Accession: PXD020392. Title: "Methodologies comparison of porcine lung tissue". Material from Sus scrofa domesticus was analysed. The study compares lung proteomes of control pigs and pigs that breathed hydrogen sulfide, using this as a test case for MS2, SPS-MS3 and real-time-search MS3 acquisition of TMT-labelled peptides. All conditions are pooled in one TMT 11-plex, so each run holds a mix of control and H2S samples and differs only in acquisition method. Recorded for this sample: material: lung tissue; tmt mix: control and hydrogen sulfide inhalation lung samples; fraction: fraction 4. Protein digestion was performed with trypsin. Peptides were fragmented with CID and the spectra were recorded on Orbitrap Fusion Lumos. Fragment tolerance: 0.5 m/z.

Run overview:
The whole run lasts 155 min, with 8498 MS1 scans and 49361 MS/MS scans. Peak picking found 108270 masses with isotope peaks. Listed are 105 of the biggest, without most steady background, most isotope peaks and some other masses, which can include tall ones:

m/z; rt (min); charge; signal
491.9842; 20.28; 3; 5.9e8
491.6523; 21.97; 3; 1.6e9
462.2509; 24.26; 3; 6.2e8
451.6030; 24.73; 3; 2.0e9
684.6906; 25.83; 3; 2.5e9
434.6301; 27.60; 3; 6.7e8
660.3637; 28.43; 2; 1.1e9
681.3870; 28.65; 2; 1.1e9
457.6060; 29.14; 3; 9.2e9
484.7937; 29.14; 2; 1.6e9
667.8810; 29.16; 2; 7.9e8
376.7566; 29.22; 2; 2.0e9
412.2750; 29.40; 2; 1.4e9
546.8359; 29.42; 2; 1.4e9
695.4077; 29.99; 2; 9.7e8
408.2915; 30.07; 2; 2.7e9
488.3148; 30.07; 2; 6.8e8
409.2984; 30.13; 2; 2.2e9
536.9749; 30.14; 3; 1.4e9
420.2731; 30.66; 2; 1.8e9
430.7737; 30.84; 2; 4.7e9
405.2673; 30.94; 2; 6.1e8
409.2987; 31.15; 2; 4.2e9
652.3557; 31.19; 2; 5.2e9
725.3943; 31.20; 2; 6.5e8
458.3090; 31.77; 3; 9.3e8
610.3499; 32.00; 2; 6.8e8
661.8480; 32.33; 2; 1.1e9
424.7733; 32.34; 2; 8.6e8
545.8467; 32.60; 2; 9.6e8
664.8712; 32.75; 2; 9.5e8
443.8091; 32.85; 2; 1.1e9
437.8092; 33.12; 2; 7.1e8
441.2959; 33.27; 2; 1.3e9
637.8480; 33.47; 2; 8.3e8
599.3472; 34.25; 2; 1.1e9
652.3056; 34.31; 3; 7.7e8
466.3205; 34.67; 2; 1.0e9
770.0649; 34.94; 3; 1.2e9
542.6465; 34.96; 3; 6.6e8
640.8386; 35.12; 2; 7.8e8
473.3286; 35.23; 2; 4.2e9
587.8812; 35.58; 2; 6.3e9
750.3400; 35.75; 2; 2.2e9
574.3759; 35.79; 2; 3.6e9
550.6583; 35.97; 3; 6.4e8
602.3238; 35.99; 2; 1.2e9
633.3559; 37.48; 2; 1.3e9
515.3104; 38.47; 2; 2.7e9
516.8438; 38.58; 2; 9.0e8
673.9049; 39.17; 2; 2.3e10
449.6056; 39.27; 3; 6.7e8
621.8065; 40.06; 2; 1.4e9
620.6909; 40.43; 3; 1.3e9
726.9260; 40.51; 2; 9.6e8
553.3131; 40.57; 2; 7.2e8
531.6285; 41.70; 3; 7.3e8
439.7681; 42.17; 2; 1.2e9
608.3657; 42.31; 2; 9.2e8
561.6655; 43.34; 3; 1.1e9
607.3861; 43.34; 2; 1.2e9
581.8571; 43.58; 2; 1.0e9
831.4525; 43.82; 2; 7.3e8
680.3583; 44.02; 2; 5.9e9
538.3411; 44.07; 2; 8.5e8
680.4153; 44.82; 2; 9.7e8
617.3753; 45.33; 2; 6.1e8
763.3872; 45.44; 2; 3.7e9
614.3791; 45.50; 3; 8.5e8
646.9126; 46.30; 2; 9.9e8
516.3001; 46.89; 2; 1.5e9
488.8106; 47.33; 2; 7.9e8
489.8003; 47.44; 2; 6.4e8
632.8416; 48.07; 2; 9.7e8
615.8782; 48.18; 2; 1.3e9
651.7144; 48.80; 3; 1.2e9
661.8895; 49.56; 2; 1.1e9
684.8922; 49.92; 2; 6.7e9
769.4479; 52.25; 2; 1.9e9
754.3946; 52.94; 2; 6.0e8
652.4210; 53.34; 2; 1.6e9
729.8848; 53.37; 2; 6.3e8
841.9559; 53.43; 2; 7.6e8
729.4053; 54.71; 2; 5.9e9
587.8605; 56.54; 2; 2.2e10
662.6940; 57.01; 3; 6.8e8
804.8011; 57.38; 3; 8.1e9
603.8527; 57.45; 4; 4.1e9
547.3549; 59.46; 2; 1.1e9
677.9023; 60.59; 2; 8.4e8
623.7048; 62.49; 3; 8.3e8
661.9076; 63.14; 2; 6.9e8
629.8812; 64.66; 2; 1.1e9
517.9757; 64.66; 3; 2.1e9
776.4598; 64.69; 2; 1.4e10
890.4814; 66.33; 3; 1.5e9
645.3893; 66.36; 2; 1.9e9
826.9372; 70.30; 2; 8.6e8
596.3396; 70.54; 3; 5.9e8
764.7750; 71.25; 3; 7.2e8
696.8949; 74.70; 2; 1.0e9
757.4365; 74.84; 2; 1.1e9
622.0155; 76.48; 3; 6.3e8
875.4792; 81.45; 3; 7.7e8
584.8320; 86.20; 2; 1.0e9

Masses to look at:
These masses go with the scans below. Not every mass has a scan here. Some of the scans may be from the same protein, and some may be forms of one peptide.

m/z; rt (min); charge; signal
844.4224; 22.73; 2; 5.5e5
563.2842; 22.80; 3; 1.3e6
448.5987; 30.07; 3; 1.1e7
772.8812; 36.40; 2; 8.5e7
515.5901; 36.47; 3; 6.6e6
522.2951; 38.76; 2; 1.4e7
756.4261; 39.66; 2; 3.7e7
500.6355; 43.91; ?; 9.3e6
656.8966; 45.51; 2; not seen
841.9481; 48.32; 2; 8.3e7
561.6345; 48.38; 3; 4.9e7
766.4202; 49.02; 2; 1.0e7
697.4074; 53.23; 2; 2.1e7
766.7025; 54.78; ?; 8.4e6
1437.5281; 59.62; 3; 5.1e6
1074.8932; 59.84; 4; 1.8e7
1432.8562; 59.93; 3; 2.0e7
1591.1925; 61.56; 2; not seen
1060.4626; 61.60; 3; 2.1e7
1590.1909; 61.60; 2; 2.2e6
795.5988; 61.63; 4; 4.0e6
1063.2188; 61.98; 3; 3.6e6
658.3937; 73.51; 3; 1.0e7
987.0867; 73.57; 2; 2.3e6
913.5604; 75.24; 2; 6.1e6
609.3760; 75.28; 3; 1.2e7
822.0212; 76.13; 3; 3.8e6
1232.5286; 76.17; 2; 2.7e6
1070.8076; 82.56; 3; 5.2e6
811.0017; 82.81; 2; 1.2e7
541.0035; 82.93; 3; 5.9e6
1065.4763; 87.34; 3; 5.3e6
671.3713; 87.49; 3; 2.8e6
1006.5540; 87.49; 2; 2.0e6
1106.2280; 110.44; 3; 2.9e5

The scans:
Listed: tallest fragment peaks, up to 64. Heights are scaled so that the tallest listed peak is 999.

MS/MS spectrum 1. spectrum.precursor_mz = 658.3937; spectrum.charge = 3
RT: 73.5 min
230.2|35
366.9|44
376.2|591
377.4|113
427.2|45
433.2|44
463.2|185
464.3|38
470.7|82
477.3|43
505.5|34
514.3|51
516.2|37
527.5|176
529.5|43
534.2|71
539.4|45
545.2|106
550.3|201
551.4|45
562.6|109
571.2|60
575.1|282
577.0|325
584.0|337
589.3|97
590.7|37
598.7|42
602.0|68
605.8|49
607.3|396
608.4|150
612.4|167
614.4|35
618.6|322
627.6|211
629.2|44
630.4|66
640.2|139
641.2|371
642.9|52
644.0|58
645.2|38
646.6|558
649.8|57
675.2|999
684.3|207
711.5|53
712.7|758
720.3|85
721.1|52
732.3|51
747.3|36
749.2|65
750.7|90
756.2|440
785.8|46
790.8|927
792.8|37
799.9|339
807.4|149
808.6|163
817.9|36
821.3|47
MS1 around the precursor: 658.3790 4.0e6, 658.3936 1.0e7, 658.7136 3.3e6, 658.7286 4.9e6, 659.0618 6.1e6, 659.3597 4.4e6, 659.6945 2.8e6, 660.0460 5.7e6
Assignment: [+229.1629]-AVDPSAVALVTLGSSK[+229.1629]
Probability correct: 0.90
Peak annotations:
- 376.2: y1
- 377.4: y1 M+1
- 463.2: y2
- 464.3: y2 M+1
- 470.7: b8 2+
- 527.5: b9 2+
- 550.3: y3
- 551.4: y3 M+1
- 577.0: b10 2+
- 589.3: y4-H2O
- 607.3: y4
- 608.4: y4 M+1
- 612.4: b4
- 618.6: b11-H2O 2+
- 627.6: b11 2+
- 684.3: b12 2+
- 712.7: b13 2+
- 720.3: y5
- 721.1: y5 M+1
- 756.2: b14 2+
- 799.9: b15 2+

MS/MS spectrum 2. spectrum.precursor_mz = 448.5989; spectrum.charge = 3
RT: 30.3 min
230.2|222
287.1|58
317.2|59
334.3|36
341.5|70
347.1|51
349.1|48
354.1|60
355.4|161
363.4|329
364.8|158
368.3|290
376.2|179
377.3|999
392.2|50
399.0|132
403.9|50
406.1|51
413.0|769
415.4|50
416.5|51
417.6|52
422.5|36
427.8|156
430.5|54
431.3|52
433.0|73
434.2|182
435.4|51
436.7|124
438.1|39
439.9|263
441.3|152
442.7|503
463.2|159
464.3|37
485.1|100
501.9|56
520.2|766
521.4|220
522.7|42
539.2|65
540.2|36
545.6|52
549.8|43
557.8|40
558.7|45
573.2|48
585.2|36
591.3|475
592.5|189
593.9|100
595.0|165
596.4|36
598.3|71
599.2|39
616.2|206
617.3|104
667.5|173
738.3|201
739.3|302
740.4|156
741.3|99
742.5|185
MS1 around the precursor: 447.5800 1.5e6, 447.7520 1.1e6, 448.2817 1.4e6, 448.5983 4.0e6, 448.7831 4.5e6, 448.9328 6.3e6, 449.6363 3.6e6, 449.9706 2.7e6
Assignment: [+229.1629]-WVTHAGSK[+229.1629]
Probability correct: 0.99
Peak annotations:
- 364.8: y5 2+
- 368.3: b4-H2O 2+
- 376.2: y1
- 377.3: b4 2+
- 413.0: b5 2+
- 441.3: b6 2+
- 442.7: p-H2O 3+
- 463.2: y2
- 464.3: y2 M+1
- 520.2: y3
- 521.4: y3 M+1
- 591.3: y4
- 598.3: b3-H2O
- 616.2: b3
- 617.3: b3 M+1

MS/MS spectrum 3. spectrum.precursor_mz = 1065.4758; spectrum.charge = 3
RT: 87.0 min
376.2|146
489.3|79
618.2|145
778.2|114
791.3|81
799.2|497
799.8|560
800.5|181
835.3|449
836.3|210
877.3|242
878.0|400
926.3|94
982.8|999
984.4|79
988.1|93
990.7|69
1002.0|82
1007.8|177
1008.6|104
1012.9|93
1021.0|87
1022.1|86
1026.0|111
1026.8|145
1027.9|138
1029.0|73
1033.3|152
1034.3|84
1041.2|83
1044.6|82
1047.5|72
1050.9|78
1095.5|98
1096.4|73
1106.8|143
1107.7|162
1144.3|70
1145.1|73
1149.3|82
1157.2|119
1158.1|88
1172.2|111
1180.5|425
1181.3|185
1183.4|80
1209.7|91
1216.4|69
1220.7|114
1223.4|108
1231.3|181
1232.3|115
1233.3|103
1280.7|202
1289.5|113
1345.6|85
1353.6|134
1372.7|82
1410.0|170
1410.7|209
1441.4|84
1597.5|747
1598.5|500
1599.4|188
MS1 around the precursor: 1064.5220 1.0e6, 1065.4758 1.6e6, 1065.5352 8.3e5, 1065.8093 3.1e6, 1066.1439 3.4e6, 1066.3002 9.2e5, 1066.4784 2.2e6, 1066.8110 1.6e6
Assignment: [+42.0106]-MEDSM[+15.9949]DMDMSPLRPQNYLFGC[+57.0215]ELK[+229.1629]
Probability correct: 0.40
Close rivals: [+42.0106]-MEDSMDM[+15.9949]DMSPLRPQNYLFGC[+57.0215]ELK[+229.1629] (0.35); [+42.0106]-MEDSMDMDM[+15.9949]SPLRPQNYLFGC[+57.0215]ELK[+229.1629] (0.10); [+42.0106]-M[+15.9949]EDSMDMDMSPLRPQNYLFGC[+57.0215]ELK[+229.1629] (0.10)
Too few site-determining ions to place the modification firmly.
Peak annotations for the leading candidate:
- 376.2: y1
- 489.3: y2
- 618.2: y3
- 778.2: y4
- 799.2: b13 2+
- 835.3: y5
- 836.3: y5 M+1
- 877.3: y12 2+
- 982.8: y14 2+
- 1007.8: y23 3+
- 1026.0: y15 2+
- 1050.9: b17 2+
- 1095.5: y7
- 1096.4: y7 M+1
- 1106.8: b18 2+
- 1144.3: b9
- 1149.3: y17 2+
- 1180.5: b19 2+
- 1231.3: b10
- 1232.3: b10 M+1
- 1345.6: y20 2+
- 1353.6: b22 2+
- 1372.7: y9
- 1410.0: b23 2+
- 1441.4: b12
- 1597.5: b13
- 1598.5: b13 M+1

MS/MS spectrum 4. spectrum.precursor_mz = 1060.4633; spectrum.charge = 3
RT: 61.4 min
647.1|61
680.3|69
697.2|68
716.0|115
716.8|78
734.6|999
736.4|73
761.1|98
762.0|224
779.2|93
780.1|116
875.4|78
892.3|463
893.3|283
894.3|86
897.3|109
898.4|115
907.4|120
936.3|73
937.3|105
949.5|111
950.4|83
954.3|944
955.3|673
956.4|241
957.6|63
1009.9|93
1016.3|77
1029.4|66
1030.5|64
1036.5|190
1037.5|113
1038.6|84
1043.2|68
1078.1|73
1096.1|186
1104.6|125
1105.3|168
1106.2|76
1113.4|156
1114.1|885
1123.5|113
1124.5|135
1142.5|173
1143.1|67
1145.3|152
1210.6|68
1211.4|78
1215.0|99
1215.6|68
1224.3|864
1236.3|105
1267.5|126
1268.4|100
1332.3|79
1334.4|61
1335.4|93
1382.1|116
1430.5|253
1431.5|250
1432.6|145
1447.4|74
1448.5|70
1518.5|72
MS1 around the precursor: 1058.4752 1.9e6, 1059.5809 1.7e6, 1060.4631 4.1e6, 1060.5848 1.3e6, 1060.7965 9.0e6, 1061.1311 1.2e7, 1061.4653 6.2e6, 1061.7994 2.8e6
Assignment: [+229.1629]-ASEDFLGSSSGYSSEDDYVGYSQTDQR
Probability correct: 0.99
Peak annotations:
- 647.1: y5
- 779.2: b5 or y13-H2O 2+
- 892.3: b6
- 893.3: b6 M+1
- 897.3: y7
- 936.3: y8-H2O
- 949.5: b7
- 950.4: b7 M+1
- 954.3: y8
- 955.3: y8 M+1
- 1036.5: b8
- 1037.5: b8 M+1
- 1104.6: b19-H2O 2+
- 1113.4: b19 2+
- 1123.5: b9
- 1210.6: b10
- 1267.5: b11
- 1268.4: b11 M+1
- 1332.3: y24 2+

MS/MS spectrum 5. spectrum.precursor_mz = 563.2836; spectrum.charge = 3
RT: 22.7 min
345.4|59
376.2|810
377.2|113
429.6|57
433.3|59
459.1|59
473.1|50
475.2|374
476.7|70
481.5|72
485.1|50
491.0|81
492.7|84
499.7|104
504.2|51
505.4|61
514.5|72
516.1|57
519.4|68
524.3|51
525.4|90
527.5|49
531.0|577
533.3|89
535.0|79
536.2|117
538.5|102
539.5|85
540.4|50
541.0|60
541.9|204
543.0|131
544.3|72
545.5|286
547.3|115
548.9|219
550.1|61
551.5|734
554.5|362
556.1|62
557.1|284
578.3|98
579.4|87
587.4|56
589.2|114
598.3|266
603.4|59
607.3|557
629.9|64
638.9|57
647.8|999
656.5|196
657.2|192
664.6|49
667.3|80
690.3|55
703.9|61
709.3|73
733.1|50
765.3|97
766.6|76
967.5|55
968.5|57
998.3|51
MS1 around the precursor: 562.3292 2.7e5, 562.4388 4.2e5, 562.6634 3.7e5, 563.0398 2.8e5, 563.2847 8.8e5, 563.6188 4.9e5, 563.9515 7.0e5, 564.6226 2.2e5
Assignment: [+229.1629]-M[+15.9949]ATC[+57.0215]SSDQSVK[+229.1629]
Probability correct: 0.99
Peak annotations:
- 376.2: y1
- 475.2: y2
- 499.7: b7 2+
- 544.3: y3-H2O
- 598.3: b9-H2O 2+
- 607.3: b9 2+
- 656.5: y10 2+
- 657.2: b10 2+
- 690.3: y4
- 709.3: b4
- 998.3: b7

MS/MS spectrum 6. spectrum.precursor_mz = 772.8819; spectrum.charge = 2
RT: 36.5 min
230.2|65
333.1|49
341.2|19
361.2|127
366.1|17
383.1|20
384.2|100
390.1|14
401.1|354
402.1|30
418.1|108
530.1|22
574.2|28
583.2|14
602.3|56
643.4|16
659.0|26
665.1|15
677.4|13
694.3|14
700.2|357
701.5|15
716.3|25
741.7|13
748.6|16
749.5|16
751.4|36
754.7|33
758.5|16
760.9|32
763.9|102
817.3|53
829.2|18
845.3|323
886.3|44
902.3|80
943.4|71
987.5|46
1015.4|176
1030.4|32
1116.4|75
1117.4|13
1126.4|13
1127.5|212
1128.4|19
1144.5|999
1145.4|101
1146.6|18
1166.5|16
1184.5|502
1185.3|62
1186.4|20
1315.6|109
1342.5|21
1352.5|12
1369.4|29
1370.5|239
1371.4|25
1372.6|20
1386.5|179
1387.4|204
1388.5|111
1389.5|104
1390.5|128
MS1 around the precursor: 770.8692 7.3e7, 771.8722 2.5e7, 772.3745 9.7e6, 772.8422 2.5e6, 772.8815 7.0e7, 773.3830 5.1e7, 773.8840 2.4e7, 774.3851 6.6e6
Assignment: [+229.1629]-MGPSGGEGLEPER
Probability correct: 0.99
Peak annotations:
- 333.1: a1
- 361.2: b1
- 383.1: y3-H2O
- 384.2: y3-NH3
- 401.1: y3
- 402.1: y3 M+1
- 418.1: b2
- 530.1: y4
- 574.2: a4
- 602.3: b4
- 700.2: y6
- 716.3: b6
- 763.9: p-H2O 2+
- 817.3: a7
- 845.3: b7
- 886.3: y8
- 902.3: b8
- 943.4: y9
- 987.5: a9
- 1015.4: b9
- 1030.4: y10
- 1116.4: a10
- 1127.5: y11
- 1128.4: y11 M+1
- 1144.5: b10
- 1145.4: b10 M+1
- 1166.5: y12-H2O
- 1184.5: y12
- 1342.5: a12
- 1370.5: b12
- 1371.4: b12 M+1

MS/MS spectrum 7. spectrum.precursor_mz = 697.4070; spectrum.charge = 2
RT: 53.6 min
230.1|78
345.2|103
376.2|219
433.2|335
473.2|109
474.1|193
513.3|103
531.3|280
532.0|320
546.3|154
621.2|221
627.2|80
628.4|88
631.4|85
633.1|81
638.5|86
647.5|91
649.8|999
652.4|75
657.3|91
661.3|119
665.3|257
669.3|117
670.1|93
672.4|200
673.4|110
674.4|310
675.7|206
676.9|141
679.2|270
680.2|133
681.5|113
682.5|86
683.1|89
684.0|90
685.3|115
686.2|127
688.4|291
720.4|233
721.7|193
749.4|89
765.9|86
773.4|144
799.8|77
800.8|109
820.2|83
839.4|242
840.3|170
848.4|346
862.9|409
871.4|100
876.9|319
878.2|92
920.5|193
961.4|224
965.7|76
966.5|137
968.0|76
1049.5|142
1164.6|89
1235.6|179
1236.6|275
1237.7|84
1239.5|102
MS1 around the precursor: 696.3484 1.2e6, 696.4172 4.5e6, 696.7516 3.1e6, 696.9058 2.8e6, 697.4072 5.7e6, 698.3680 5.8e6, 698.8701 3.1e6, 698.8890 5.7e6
Assignment: [+229.1629]-DEFVQIGK[+229.1629]
Probability correct: 0.99
Peak annotations:
- 345.2: b1
- 376.2: y1
- 433.2: y2
- 474.1: b2
- 546.3: y3
- 621.2: b3
- 657.3: y4-NH3
- 674.4: y4
- 688.4: p-H2O 2+
- 720.4: b4
- 773.4: y5
- 848.4: b5
- 920.5: y6
- 961.4: b6
- 1049.5: y7

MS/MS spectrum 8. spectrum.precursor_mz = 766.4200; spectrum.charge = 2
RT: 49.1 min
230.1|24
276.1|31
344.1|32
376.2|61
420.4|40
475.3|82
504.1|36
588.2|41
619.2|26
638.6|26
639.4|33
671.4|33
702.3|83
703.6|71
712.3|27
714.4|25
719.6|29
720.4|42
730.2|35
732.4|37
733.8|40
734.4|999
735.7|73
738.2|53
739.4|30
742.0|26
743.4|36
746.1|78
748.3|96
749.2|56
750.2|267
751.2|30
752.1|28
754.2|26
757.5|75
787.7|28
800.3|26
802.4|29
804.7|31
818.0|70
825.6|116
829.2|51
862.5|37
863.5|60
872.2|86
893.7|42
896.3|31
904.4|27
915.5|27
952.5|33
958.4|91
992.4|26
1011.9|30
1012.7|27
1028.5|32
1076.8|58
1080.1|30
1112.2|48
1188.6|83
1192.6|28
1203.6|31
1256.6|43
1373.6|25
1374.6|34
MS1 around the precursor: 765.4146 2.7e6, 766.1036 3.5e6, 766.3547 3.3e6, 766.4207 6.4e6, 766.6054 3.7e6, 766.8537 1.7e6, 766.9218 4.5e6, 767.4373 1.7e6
Assignment: [+229.1629]-VQVM[+15.9949]VPEVETR
Probability correct: 0.90
Peak annotations:
- 276.1: y2
- 504.1: y4
- 712.3: y6-H2O
- 730.2: y6
- 802.4: b5
- 958.4: y8-H2O
- 1028.5: b7
- 1203.6: y10
- 1256.6: b9

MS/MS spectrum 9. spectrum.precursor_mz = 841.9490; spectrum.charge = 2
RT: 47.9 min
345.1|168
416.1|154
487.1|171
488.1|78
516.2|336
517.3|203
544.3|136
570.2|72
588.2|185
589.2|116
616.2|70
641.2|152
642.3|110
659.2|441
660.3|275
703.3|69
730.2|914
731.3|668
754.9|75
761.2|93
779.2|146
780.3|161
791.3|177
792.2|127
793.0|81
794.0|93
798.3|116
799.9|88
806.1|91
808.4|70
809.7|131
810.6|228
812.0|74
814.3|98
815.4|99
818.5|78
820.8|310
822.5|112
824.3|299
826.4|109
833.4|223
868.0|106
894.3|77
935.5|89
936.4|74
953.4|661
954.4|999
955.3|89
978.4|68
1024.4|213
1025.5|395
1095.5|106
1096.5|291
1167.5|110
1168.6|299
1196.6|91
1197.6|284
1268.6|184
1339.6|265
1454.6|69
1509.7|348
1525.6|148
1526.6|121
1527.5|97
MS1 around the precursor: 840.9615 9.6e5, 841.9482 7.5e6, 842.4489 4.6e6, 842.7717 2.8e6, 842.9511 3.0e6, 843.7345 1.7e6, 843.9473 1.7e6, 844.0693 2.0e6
Assignment: [+229.1629]-DAATAAPPQDLLDR
Probability correct: 0.99
Peak annotations:
- 345.1: b1
- 416.1: b2
- 487.1: b3
- 516.2: y4
- 570.2: b4-H2O
- 588.2: b4
- 641.2: b5-H2O
- 659.2: b5
- 730.2: b6
- 953.4: y8
- 1024.4: y9
- 1095.5: y10
- 1167.5: b10
- 1196.6: y11

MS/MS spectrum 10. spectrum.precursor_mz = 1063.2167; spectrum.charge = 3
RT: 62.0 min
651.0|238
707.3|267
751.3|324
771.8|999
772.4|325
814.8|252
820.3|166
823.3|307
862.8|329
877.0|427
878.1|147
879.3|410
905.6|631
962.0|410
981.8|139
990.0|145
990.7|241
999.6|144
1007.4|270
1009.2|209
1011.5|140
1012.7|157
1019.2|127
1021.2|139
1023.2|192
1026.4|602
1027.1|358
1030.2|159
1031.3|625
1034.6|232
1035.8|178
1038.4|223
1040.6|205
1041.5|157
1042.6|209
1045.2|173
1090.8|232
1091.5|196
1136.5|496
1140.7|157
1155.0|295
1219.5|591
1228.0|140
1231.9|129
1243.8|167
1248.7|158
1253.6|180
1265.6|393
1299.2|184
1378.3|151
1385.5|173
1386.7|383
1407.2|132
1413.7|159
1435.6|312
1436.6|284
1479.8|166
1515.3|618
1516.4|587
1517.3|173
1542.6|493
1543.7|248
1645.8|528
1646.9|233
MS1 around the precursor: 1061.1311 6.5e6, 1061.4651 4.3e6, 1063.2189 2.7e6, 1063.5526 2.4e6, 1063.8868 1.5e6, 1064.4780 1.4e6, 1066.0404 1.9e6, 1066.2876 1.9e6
Assignment: [+229.1629]-WSSTRPEVAGIEPLGLEEQQC[+57.0215]SQK[+229.1629]
Probability correct: 0.99
Peak annotations:
- 651.0: b10 2+
- 707.3: b11 2+
- 751.3: y4
- 771.8: b12 2+
- 820.3: b13 2+
- 823.3: y12 2+
- 877.0: b14 2+
- 879.3: y5
- 905.6: b15 2+
- 962.0: b16 2+
- 999.6: y16-H2O 2+
- 1007.4: y6
- 1026.4: b17 2+
- 1091.5: b18 2+
- 1136.5: y7
- 1155.0: b19 2+
- 1219.5: b20 2+
- 1265.6: y8
- 1299.2: b21 2+
- 1386.7: y23 2+
- 1413.7: b11
- 1435.6: y10
- 1436.6: y10 M+1
- 1645.8: y12
- 1646.9: y12 M+1

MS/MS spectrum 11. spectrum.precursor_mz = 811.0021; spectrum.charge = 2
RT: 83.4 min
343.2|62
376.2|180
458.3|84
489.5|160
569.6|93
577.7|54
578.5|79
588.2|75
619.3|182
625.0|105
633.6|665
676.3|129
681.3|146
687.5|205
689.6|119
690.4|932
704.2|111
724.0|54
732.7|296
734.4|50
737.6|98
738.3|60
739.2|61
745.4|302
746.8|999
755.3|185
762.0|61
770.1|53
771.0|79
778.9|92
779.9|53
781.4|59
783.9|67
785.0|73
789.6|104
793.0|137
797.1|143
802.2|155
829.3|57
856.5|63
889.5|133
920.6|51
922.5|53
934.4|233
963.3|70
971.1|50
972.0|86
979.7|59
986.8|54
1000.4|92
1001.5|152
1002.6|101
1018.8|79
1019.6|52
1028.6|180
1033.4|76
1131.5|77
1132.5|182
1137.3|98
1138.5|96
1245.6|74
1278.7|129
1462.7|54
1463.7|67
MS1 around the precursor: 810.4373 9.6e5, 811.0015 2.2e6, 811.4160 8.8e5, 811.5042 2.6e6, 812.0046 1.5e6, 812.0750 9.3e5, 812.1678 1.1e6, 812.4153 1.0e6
Assignment: [+229.1629]-LFEISDVVIK[+229.1629]
Probability correct: 0.99
Peak annotations:
- 343.2: b1
- 376.2: y1
- 489.5: y2
- 588.2: y3
- 619.3: b3
- 687.5: y4
- 802.2: p-H2O 2+
- 889.5: y6
- 934.4: b6
- 1002.6: y7
- 1033.4: b7
- 1131.5: y8
- 1132.5: b8
- 1245.6: b9
- 1278.7: y9

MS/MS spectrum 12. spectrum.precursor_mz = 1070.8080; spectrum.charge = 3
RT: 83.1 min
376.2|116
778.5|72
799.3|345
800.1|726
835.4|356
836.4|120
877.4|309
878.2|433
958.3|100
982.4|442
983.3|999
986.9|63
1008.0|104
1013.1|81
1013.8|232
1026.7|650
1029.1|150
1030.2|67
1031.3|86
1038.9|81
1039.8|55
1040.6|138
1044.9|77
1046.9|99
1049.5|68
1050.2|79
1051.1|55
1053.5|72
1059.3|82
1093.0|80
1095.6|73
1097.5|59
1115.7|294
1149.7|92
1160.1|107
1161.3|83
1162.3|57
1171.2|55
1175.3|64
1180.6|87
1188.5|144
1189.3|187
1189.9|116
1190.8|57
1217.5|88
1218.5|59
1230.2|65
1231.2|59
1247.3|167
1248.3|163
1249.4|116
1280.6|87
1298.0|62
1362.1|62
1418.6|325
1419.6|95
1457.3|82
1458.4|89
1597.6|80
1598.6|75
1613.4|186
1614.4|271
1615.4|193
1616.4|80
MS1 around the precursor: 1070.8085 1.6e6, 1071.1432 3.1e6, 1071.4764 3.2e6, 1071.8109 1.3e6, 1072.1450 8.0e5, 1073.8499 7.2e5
Assignment: [+42.0106]-MEDSM[+15.9949]DM[+15.9949]DMSPLRPQNYLFGC[+57.0215]ELK[+229.1629]
Probability correct: 0.35
Close rivals: [+42.0106]-M[+15.9949]EDSM[+15.9949]DMDMSPLRPQNYLFGC[+57.0215]ELK[+229.1629] (0.15); [+42.0106]-M[+15.9949]EDSMDM[+15.9949]DMSPLRPQNYLFGC[+57.0215]ELK[+229.1629] (0.15); [+42.0106]-MEDSM[+15.9949]DMDM[+15.9949]SPLRPQNYLFGC[+57.0215]ELK[+229.1629] (0.15)
Too few site-determining ions to place the modification firmly.
Peak annotations for the leading candidate:
- 376.2: y1
- 778.5: y4
- 799.3: y11 2+
- 835.4: y5
- 836.4: y5 M+1
- 877.4: y12 2+
- 982.4: y6
- 1013.1: y23 3+
- 1029.1: b8
- 1030.2: b8 M+1
- 1049.5: b17-H2O 2+
- 1095.6: y7
- 1160.1: b9
- 1161.3: b9 M+1
- 1188.5: b19 2+
- 1247.3: b10
- 1248.3: b10 M+1
- 1280.6: y19 2+
- 1457.3: b12
- 1458.4: b12 M+1
- 1597.6: y11
- 1598.6: y11 M+1
- 1613.4: b13

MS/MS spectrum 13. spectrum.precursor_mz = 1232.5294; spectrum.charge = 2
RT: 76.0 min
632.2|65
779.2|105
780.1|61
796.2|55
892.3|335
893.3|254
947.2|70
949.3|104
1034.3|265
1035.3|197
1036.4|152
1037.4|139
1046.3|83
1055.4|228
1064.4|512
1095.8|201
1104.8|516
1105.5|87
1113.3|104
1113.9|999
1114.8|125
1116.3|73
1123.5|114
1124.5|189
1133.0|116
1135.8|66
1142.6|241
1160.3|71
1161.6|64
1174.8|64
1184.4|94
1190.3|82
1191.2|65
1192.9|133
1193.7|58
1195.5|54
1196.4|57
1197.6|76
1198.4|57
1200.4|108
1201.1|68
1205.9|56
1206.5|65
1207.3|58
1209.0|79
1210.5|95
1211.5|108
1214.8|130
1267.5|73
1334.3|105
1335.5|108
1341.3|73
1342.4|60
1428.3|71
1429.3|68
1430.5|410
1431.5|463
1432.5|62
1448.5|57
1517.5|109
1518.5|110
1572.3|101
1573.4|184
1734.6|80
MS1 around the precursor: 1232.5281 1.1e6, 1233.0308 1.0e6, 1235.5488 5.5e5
Compared with scan 4, this peptide measures about 715.32 Da lighter. Recurring here: scan 4's b6, b7, b8, b9, b10 and b11.
Assignment: [+229.1629]-ASEDFLGSSSGYSSEDDYVGY
Probability correct: 0.99
Peak annotations:
- 632.2: b4
- 779.2: b5
- 780.1: b5 M+1
- 892.3: b6
- 947.2: y8
- 949.3: b7
- 1034.3: y9
- 1035.3: y9 M+1
- 1036.4: b8
- 1105.5: b9-H2O
- 1123.5: b9
- 1210.5: b10
- 1267.5: b11
- 1341.3: y12
- 1342.4: y12 M+1
- 1428.3: y13
- 1429.3: y13 M+1
- 1430.5: b12
- 1517.5: b13
- 1518.5: b13 M+1

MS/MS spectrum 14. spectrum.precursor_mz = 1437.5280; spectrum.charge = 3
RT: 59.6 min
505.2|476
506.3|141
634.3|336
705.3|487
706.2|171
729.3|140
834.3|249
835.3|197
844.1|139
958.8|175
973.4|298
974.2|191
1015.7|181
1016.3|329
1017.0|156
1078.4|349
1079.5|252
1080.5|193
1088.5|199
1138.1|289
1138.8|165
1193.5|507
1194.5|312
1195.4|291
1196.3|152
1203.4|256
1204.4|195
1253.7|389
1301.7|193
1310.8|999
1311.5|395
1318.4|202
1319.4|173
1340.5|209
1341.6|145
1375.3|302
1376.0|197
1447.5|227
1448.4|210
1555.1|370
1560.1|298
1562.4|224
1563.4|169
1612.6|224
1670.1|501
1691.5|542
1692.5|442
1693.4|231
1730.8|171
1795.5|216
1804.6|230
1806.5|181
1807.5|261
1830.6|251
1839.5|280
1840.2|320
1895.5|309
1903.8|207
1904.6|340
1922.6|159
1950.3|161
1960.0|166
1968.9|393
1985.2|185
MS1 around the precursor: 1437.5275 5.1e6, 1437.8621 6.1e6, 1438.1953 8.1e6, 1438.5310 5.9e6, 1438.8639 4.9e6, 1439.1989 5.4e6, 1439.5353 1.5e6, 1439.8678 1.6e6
Assignment: [+229.1629]-LAADEDEDDDEDEDDDDEDDDDDDFDDEEAEEK[+229.1629]
Probability correct: 0.99
Peak annotations:
- 505.2: y2
- 506.3: y2 M+1
- 634.3: y3
- 705.3: y4
- 706.2: y4 M+1
- 729.3: b5
- 834.3: y5
- 973.4: b7
- 974.2: b7 M+1
- 1016.3: y15 2+
- 1078.4: y7
- 1079.5: y7 M+1
- 1088.5: b8
- 1138.1: y17 2+
- 1193.5: y8
- 1194.5: y8 M+1
- 1203.4: b9
- 1204.4: b9 M+1
- 1310.8: y20 2+
- 1318.4: b10
- 1319.4: b10 M+1
- 1340.5: y9
- 1341.6: y9 M+1
- 1375.3: y21 2+
- 1447.5: b11
- 1448.4: b11 M+1
- 1562.4: b12
- 1563.4: b12 M+1
- 1691.5: b13
- 1692.5: b13 M+1
- 1806.5: b14
- 1839.5: b30 2+
- 1903.8: b31 2+

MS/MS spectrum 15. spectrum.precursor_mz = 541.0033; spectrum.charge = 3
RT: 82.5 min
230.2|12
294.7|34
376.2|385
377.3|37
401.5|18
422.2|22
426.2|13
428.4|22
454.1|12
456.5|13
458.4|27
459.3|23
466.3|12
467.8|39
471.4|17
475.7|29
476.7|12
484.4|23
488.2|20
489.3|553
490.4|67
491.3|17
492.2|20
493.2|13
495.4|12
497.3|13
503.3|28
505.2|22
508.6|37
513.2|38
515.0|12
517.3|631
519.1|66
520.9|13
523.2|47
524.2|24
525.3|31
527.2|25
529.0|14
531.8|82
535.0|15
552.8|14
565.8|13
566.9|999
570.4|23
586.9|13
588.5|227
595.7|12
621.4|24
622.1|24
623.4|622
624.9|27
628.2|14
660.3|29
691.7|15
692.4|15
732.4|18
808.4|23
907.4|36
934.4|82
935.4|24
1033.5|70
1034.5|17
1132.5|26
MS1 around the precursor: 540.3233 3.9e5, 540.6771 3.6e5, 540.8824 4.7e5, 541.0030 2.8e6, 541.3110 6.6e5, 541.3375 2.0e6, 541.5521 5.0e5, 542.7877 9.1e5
Same neutral mass as scan 11, at another charge. The peaks in common include that scan's b6, b7, b8, y1, y2 and y3.
Assignment: [+229.1629]-LFEISDVVIK[+229.1629]
Probability correct: 0.98
Peak annotations:
- 294.7: y3 2+
- 376.2: y1
- 377.3: y1 M+1
- 467.8: b6 2+
- 489.3: y2
- 517.3: b7 2+
- 570.4: y3-H2O
- 588.5: y3
- 623.4: b9 2+
- 934.4: b6
- 935.4: b6 M+1
- 1033.5: b7
- 1034.5: b7 M+1
- 1132.5: b8

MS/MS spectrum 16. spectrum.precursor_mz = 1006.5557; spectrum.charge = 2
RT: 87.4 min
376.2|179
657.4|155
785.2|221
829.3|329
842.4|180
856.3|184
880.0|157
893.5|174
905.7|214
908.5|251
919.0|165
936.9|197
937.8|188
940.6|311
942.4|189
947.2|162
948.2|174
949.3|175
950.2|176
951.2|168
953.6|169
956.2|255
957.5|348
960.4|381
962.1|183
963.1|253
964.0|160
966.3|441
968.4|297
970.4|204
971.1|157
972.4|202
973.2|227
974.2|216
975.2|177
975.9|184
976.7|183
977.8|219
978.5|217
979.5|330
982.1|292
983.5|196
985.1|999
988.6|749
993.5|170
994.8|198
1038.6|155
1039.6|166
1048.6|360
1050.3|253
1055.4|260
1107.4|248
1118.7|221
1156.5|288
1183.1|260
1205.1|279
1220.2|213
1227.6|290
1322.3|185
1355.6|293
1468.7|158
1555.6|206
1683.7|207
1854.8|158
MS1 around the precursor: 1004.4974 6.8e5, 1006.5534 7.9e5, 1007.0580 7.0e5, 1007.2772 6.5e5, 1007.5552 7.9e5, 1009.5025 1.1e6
Assignment: [+229.1629]-VQSLQATFGTFESIVR
Probability correct: 0.99
Peak annotations:
- 657.4: b4
- 842.4: y15 2+
- 856.3: b6
- 908.5: y8
- 940.6: b7-NH3
- 957.5: b7
- 1055.4: y9
- 1156.5: y10
- 1227.6: y11
- 1355.6: y12
- 1468.7: y13
- 1555.6: y14
- 1683.7: y15

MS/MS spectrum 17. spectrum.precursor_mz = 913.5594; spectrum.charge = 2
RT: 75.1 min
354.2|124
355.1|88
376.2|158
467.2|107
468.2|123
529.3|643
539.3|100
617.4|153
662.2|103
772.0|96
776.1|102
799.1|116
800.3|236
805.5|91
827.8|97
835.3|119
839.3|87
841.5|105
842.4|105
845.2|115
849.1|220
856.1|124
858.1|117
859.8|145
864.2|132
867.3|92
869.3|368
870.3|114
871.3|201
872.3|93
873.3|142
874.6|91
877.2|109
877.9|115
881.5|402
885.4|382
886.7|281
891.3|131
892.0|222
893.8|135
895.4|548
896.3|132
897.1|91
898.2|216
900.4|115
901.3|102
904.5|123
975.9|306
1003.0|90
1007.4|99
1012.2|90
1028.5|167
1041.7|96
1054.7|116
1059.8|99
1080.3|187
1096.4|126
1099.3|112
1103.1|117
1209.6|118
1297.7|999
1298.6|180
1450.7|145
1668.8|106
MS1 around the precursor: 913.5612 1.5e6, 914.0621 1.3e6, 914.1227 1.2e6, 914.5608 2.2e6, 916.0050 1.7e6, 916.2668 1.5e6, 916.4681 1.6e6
Assignment: [+229.1629]-ALDPTAGQLLGLAK[+229.1629]
Probability correct: 0.90
Peak annotations:
- 376.2: y1
- 529.3: b3
- 617.4: y4
- 904.5: p-H2O 2+
- 1028.5: y8
- 1209.6: b10
- 1297.7: y11
- 1298.6: y11 M+1
- 1450.7: b13

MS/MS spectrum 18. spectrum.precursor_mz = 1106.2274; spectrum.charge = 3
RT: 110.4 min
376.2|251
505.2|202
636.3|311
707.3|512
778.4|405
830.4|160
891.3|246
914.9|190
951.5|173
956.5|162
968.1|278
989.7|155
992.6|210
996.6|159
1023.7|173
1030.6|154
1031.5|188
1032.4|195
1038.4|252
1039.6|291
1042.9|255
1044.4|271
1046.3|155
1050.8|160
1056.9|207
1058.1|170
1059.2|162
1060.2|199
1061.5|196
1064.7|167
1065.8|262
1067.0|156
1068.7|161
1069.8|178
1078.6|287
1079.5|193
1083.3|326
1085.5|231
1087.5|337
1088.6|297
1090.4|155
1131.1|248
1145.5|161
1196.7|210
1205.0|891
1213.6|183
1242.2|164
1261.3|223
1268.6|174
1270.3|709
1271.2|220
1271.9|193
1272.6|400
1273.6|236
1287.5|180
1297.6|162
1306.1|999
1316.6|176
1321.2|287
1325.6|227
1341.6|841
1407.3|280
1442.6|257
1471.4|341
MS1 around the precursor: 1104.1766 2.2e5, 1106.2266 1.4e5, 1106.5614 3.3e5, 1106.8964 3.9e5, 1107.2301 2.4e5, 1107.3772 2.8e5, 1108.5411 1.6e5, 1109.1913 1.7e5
Assignment: [+229.1629]-DSVDLASNLQGLEQEYGETFLAAMEK[+229.1629]
Probability correct: 0.99
Peak annotations:
- 376.2: y1
- 505.2: y2
- 636.3: y3
- 707.3: y4
- 778.4: y5
- 830.4: b6
- 891.3: y6
- 914.9: b15 2+
- 996.6: b16 2+
- 1031.5: b8
- 1038.4: y7
- 1087.5: y17 2+
- 1131.1: b19-H2O 2+
- 1213.6: b20 2+
- 1268.6: y9
- 1270.3: b21 2+
- 1272.6: b10
- 1273.6: b10 M+1
- 1306.1: b22 2+
- 1325.6: y10
- 1341.6: b23 2+
- 1442.6: b12
- 1471.4: b25 2+

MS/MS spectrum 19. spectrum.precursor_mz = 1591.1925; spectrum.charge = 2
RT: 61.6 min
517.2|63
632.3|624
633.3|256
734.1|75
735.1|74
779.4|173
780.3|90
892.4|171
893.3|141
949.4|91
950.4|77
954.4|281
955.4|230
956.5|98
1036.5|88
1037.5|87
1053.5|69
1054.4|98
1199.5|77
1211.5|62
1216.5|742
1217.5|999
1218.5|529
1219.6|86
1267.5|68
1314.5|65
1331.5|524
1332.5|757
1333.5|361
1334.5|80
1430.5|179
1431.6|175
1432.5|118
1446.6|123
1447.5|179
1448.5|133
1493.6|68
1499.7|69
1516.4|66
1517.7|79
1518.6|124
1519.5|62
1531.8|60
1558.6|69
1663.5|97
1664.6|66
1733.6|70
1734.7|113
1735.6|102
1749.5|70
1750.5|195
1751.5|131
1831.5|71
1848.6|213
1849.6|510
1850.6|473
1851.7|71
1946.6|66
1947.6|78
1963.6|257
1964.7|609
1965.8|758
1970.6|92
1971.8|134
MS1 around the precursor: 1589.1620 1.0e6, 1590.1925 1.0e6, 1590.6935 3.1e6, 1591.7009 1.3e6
Assignment: [+229.1629]-ASEDFLGSSSGYSSEDDYVGYSQTDQR isolated at M+2
Probability correct: 0.95
Peak annotations:
- 517.2: b3
- 632.3: b4
- 633.3: b4 M+1
- 734.1: y6
- 779.4: b5
- 780.3: b5 M+1
- 892.4: b6
- 949.4: b7
- 954.4: y8
- 1036.5: b8
- 1053.5: y9
- 1199.5: y10-NH3
- 1216.5: y10
- 1267.5: b11
- 1314.5: y11-NH3
- 1331.5: y11
- 1332.5: y24 2+
- 1430.5: b12
- 1431.6: b12 M+1
- 1446.6: y12
- 1499.7: b13-H2O
- 1517.7: b13
- 1558.6: y13-NH3
- 1733.6: b15
- 1749.5: y15
- 1848.6: b16
- 1963.6: b17

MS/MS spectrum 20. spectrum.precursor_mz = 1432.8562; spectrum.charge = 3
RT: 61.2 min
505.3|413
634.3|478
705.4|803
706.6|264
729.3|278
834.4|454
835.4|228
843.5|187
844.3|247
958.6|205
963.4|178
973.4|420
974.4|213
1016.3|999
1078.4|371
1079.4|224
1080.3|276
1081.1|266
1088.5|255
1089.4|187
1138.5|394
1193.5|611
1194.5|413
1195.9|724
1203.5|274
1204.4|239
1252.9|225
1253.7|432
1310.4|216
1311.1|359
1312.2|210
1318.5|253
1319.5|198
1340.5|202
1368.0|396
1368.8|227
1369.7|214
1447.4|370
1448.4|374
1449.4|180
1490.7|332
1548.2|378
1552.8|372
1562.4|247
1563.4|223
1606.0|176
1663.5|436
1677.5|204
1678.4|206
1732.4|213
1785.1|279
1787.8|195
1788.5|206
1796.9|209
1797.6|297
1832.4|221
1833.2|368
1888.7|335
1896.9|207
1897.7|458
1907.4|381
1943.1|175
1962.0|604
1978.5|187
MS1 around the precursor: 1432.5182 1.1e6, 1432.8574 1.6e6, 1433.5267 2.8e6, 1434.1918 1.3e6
Assignment: [+229.1629]-LAADEDEDDDEDDDDDDEDDDDDDFDDEEAEEK[+229.1629]
Probability correct: 0.99
Peak annotations:
- 505.3: y2
- 634.3: y3
- 705.4: y4
- 729.3: b5
- 834.4: y5
- 835.4: y5 M+1
- 843.5: y12 2+
- 844.3: b6
- 958.6: y14 2+
- 963.4: y6
- 973.4: b7
- 974.4: b7 M+1
- 1078.4: y7
- 1079.4: y7 M+1
- 1080.3: y16 2+
- 1088.5: b8
- 1089.4: b8 M+1
- 1193.5: y8
- 1194.5: y8 M+1
- 1195.9: y18 2+
- 1203.5: b9
- 1204.4: b9 M+1
- 1252.9: y19 2+
- 1310.4: y20 2+
- 1318.5: b10
- 1319.5: b10 M+1
- 1340.5: y9
- 1368.0: y21 2+
- 1447.4: b11
- 1448.4: b11 M+1
- 1552.8: b25 2+
- 1562.4: b12
- 1563.4: b12 M+1
- 1677.5: b13
- 1678.4: b13 M+1
- 1732.4: b28 2+
- 1787.8: b29-H2O 2+
- 1796.9: b29 2+
- 1832.4: b30 2+
- 1896.9: b31 2+

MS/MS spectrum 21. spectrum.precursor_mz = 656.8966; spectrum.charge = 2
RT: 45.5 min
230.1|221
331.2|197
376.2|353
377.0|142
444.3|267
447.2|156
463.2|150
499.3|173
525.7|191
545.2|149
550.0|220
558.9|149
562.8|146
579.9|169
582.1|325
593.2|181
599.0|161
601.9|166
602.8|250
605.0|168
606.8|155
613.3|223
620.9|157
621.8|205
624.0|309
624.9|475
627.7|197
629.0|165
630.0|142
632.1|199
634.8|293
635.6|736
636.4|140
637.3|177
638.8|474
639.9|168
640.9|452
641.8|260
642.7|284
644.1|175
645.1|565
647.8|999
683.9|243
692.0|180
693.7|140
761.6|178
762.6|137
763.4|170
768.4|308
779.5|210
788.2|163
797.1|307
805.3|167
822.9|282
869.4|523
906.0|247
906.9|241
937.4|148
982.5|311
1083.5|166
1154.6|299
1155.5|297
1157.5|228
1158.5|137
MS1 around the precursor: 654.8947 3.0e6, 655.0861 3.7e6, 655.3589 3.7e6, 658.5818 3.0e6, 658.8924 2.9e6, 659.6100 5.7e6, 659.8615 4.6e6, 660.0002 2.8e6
Assignment: [+229.1629]-TITFASSK[+229.1629]
Probability correct: 0.99
Peak annotations:
- 331.2: b1
- 376.2: y1
- 444.3: b2
- 463.2: y2
- 545.2: b3
- 647.8: p-H2O 2+
- 763.4: b5
- 768.4: y5
- 869.4: y6
- 937.4: b7
- 982.5: y7

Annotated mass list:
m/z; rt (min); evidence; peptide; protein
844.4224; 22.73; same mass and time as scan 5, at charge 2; [+229.1629]-M[+15.9949]ATC[+57.0215]SSDQSVK[+229.1629]; CEP192
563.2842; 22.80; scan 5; [+229.1629]-M[+15.9949]ATC[+57.0215]SSDQSVK[+229.1629]; CEP192
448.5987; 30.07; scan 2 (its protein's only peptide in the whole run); [+229.1629]-WVTHAGSK[+229.1629]; CD248 (rests on one peptide)
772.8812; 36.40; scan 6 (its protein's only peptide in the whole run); [+229.1629]-MGPSGGEGLEPER; LASP1 (rests on one peptide)
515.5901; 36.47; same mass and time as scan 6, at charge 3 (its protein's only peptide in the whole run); [+229.1629]-MGPSGGEGLEPER; LASP1 (rests on one peptide)
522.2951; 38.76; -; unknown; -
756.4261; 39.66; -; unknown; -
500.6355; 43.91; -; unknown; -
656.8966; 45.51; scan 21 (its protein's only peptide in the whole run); [+229.1629]-TITFASSK[+229.1629]; TRASH domain-containing protein (A0A8D1XJ03) (rests on one peptide)
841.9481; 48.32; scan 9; [+229.1629]-DAATAAPPQDLLDR; Cytoskeleton-associated protein 4 (A0A480YZR2)
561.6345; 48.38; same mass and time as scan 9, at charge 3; [+229.1629]-DAATAAPPQDLLDR; Cytoskeleton-associated protein 4 (A0A480YZR2)
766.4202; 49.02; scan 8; [+229.1629]-VQVM[+15.9949]VPEVETR; Nodal modulator 1 (A0A4X1VMQ1)
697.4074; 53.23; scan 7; [+229.1629]-DEFVQIGK[+229.1629]; BIG2 domain-containing protein (A0A4X1U4W2)
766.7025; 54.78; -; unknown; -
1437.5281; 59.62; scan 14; [+229.1629]-LAADEDEDDDEDEDDDDEDDDDDDFDDEEAEEK[+229.1629]; Nucleophosmin (A0A8D0Q4C3)
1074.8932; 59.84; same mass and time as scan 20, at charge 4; [+229.1629]-LAADEDEDDDEDDDDDDEDDDDDDFDDEEAEEK[+229.1629]; a variant or close relative of Nucleophosmin (A0A8D0Q4C3)
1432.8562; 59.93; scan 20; [+229.1629]-LAADEDEDDDEDDDDDDEDDDDDDFDDEEAEEK[+229.1629]; a variant or close relative of Nucleophosmin (A0A8D0Q4C3)
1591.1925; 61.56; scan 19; [+229.1629]-ASEDFLGSSSGYSSEDDYVGYSQTDQR isolated at M+2; SUN2
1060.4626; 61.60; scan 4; [+229.1629]-ASEDFLGSSSGYSSEDDYVGYSQTDQR; SUN2
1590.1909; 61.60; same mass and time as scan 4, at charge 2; [+229.1629]-ASEDFLGSSSGYSSEDDYVGYSQTDQR; SUN2
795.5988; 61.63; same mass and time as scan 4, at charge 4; [+229.1629]-ASEDFLGSSSGYSSEDDYVGYSQTDQR; SUN2
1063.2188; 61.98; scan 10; [+229.1629]-WSSTRPEVAGIEPLGLEEQQC[+57.0215]SQK[+229.1629]; BIG2 domain-containing protein (A0A4X1U4W2)
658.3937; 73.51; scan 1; [+229.1629]-AVDPSAVALVTLGSSK[+229.1629]; BIG2 domain-containing protein (A0A4X1U4W2)
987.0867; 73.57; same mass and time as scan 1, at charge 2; [+229.1629]-AVDPSAVALVTLGSSK[+229.1629]; BIG2 domain-containing protein (A0A4X1U4W2)
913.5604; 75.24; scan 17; [+229.1629]-ALDPTAGQLLGLAK[+229.1629]; BIG2 domain-containing protein (A0A4X1U4W2)
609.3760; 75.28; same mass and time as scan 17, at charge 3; [+229.1629]-ALDPTAGQLLGLAK[+229.1629]; BIG2 domain-containing protein (A0A4X1U4W2)
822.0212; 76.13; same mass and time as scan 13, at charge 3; [+229.1629]-ASEDFLGSSSGYSSEDDYVGY; SUN2
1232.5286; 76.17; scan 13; [+229.1629]-ASEDFLGSSSGYSSEDDYVGY; SUN2
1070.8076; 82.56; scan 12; [+42.0106]-MEDSM[+15.9949]DM[+15.9949]DMSPLRPQNYLFGC[+57.0215]ELK[+229.1629] (only a guess); Nucleophosmin (A0A8D0Q4C3), if the peptide is right
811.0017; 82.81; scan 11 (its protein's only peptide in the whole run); [+229.1629]-LFEISDVVIK[+229.1629]; FARSB (rests on one peptide)
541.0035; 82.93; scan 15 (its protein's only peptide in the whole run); [+229.1629]-LFEISDVVIK[+229.1629]; FARSB (rests on one peptide)
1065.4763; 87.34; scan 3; [+42.0106]-MEDSM[+15.9949]DMDMSPLRPQNYLFGC[+57.0215]ELK[+229.1629] (site uncertain); Nucleophosmin (A0A8D0Q4C3)
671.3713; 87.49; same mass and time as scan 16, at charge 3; [+229.1629]-VQSLQATFGTFESIVR; Cytoskeleton-associated protein 4 (A0A480YZR2)
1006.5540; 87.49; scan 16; [+229.1629]-VQSLQATFGTFESIVR; Cytoskeleton-associated protein 4 (A0A480YZR2)
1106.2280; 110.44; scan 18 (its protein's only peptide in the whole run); [+229.1629]-DSVDLASNLQGLEQEYGETFLAAMEK[+229.1629]; TINF2 (rests on one peptide)

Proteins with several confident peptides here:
- Scans 1, 7, 10 and 17: 4 peptides of BIG2 domain-containing protein (A0A4X1U4W2). These scans cover residues 58-81, 647-662, 1260-1273 and 1431-1438 of its 1927 residues.
- Scans 3, 14 and 20: 3 peptides of Nucleophosmin (A0A8D0Q4C3) or of its close relatives. Scan 12 may belong here too.
- Scans 4, 13 and 19: 2 peptides of Sad1 and UNC84 domain containing 2 (SUN2, A0A0B8RT38). These scans cover residues 136-162 of its 730 residues.
- Scans 9 and 16: 2 peptides of Cytoskeleton-associated protein 4 (A0A480YZR2). These scans cover residues 153-168 and 509-522 of its 592 residues.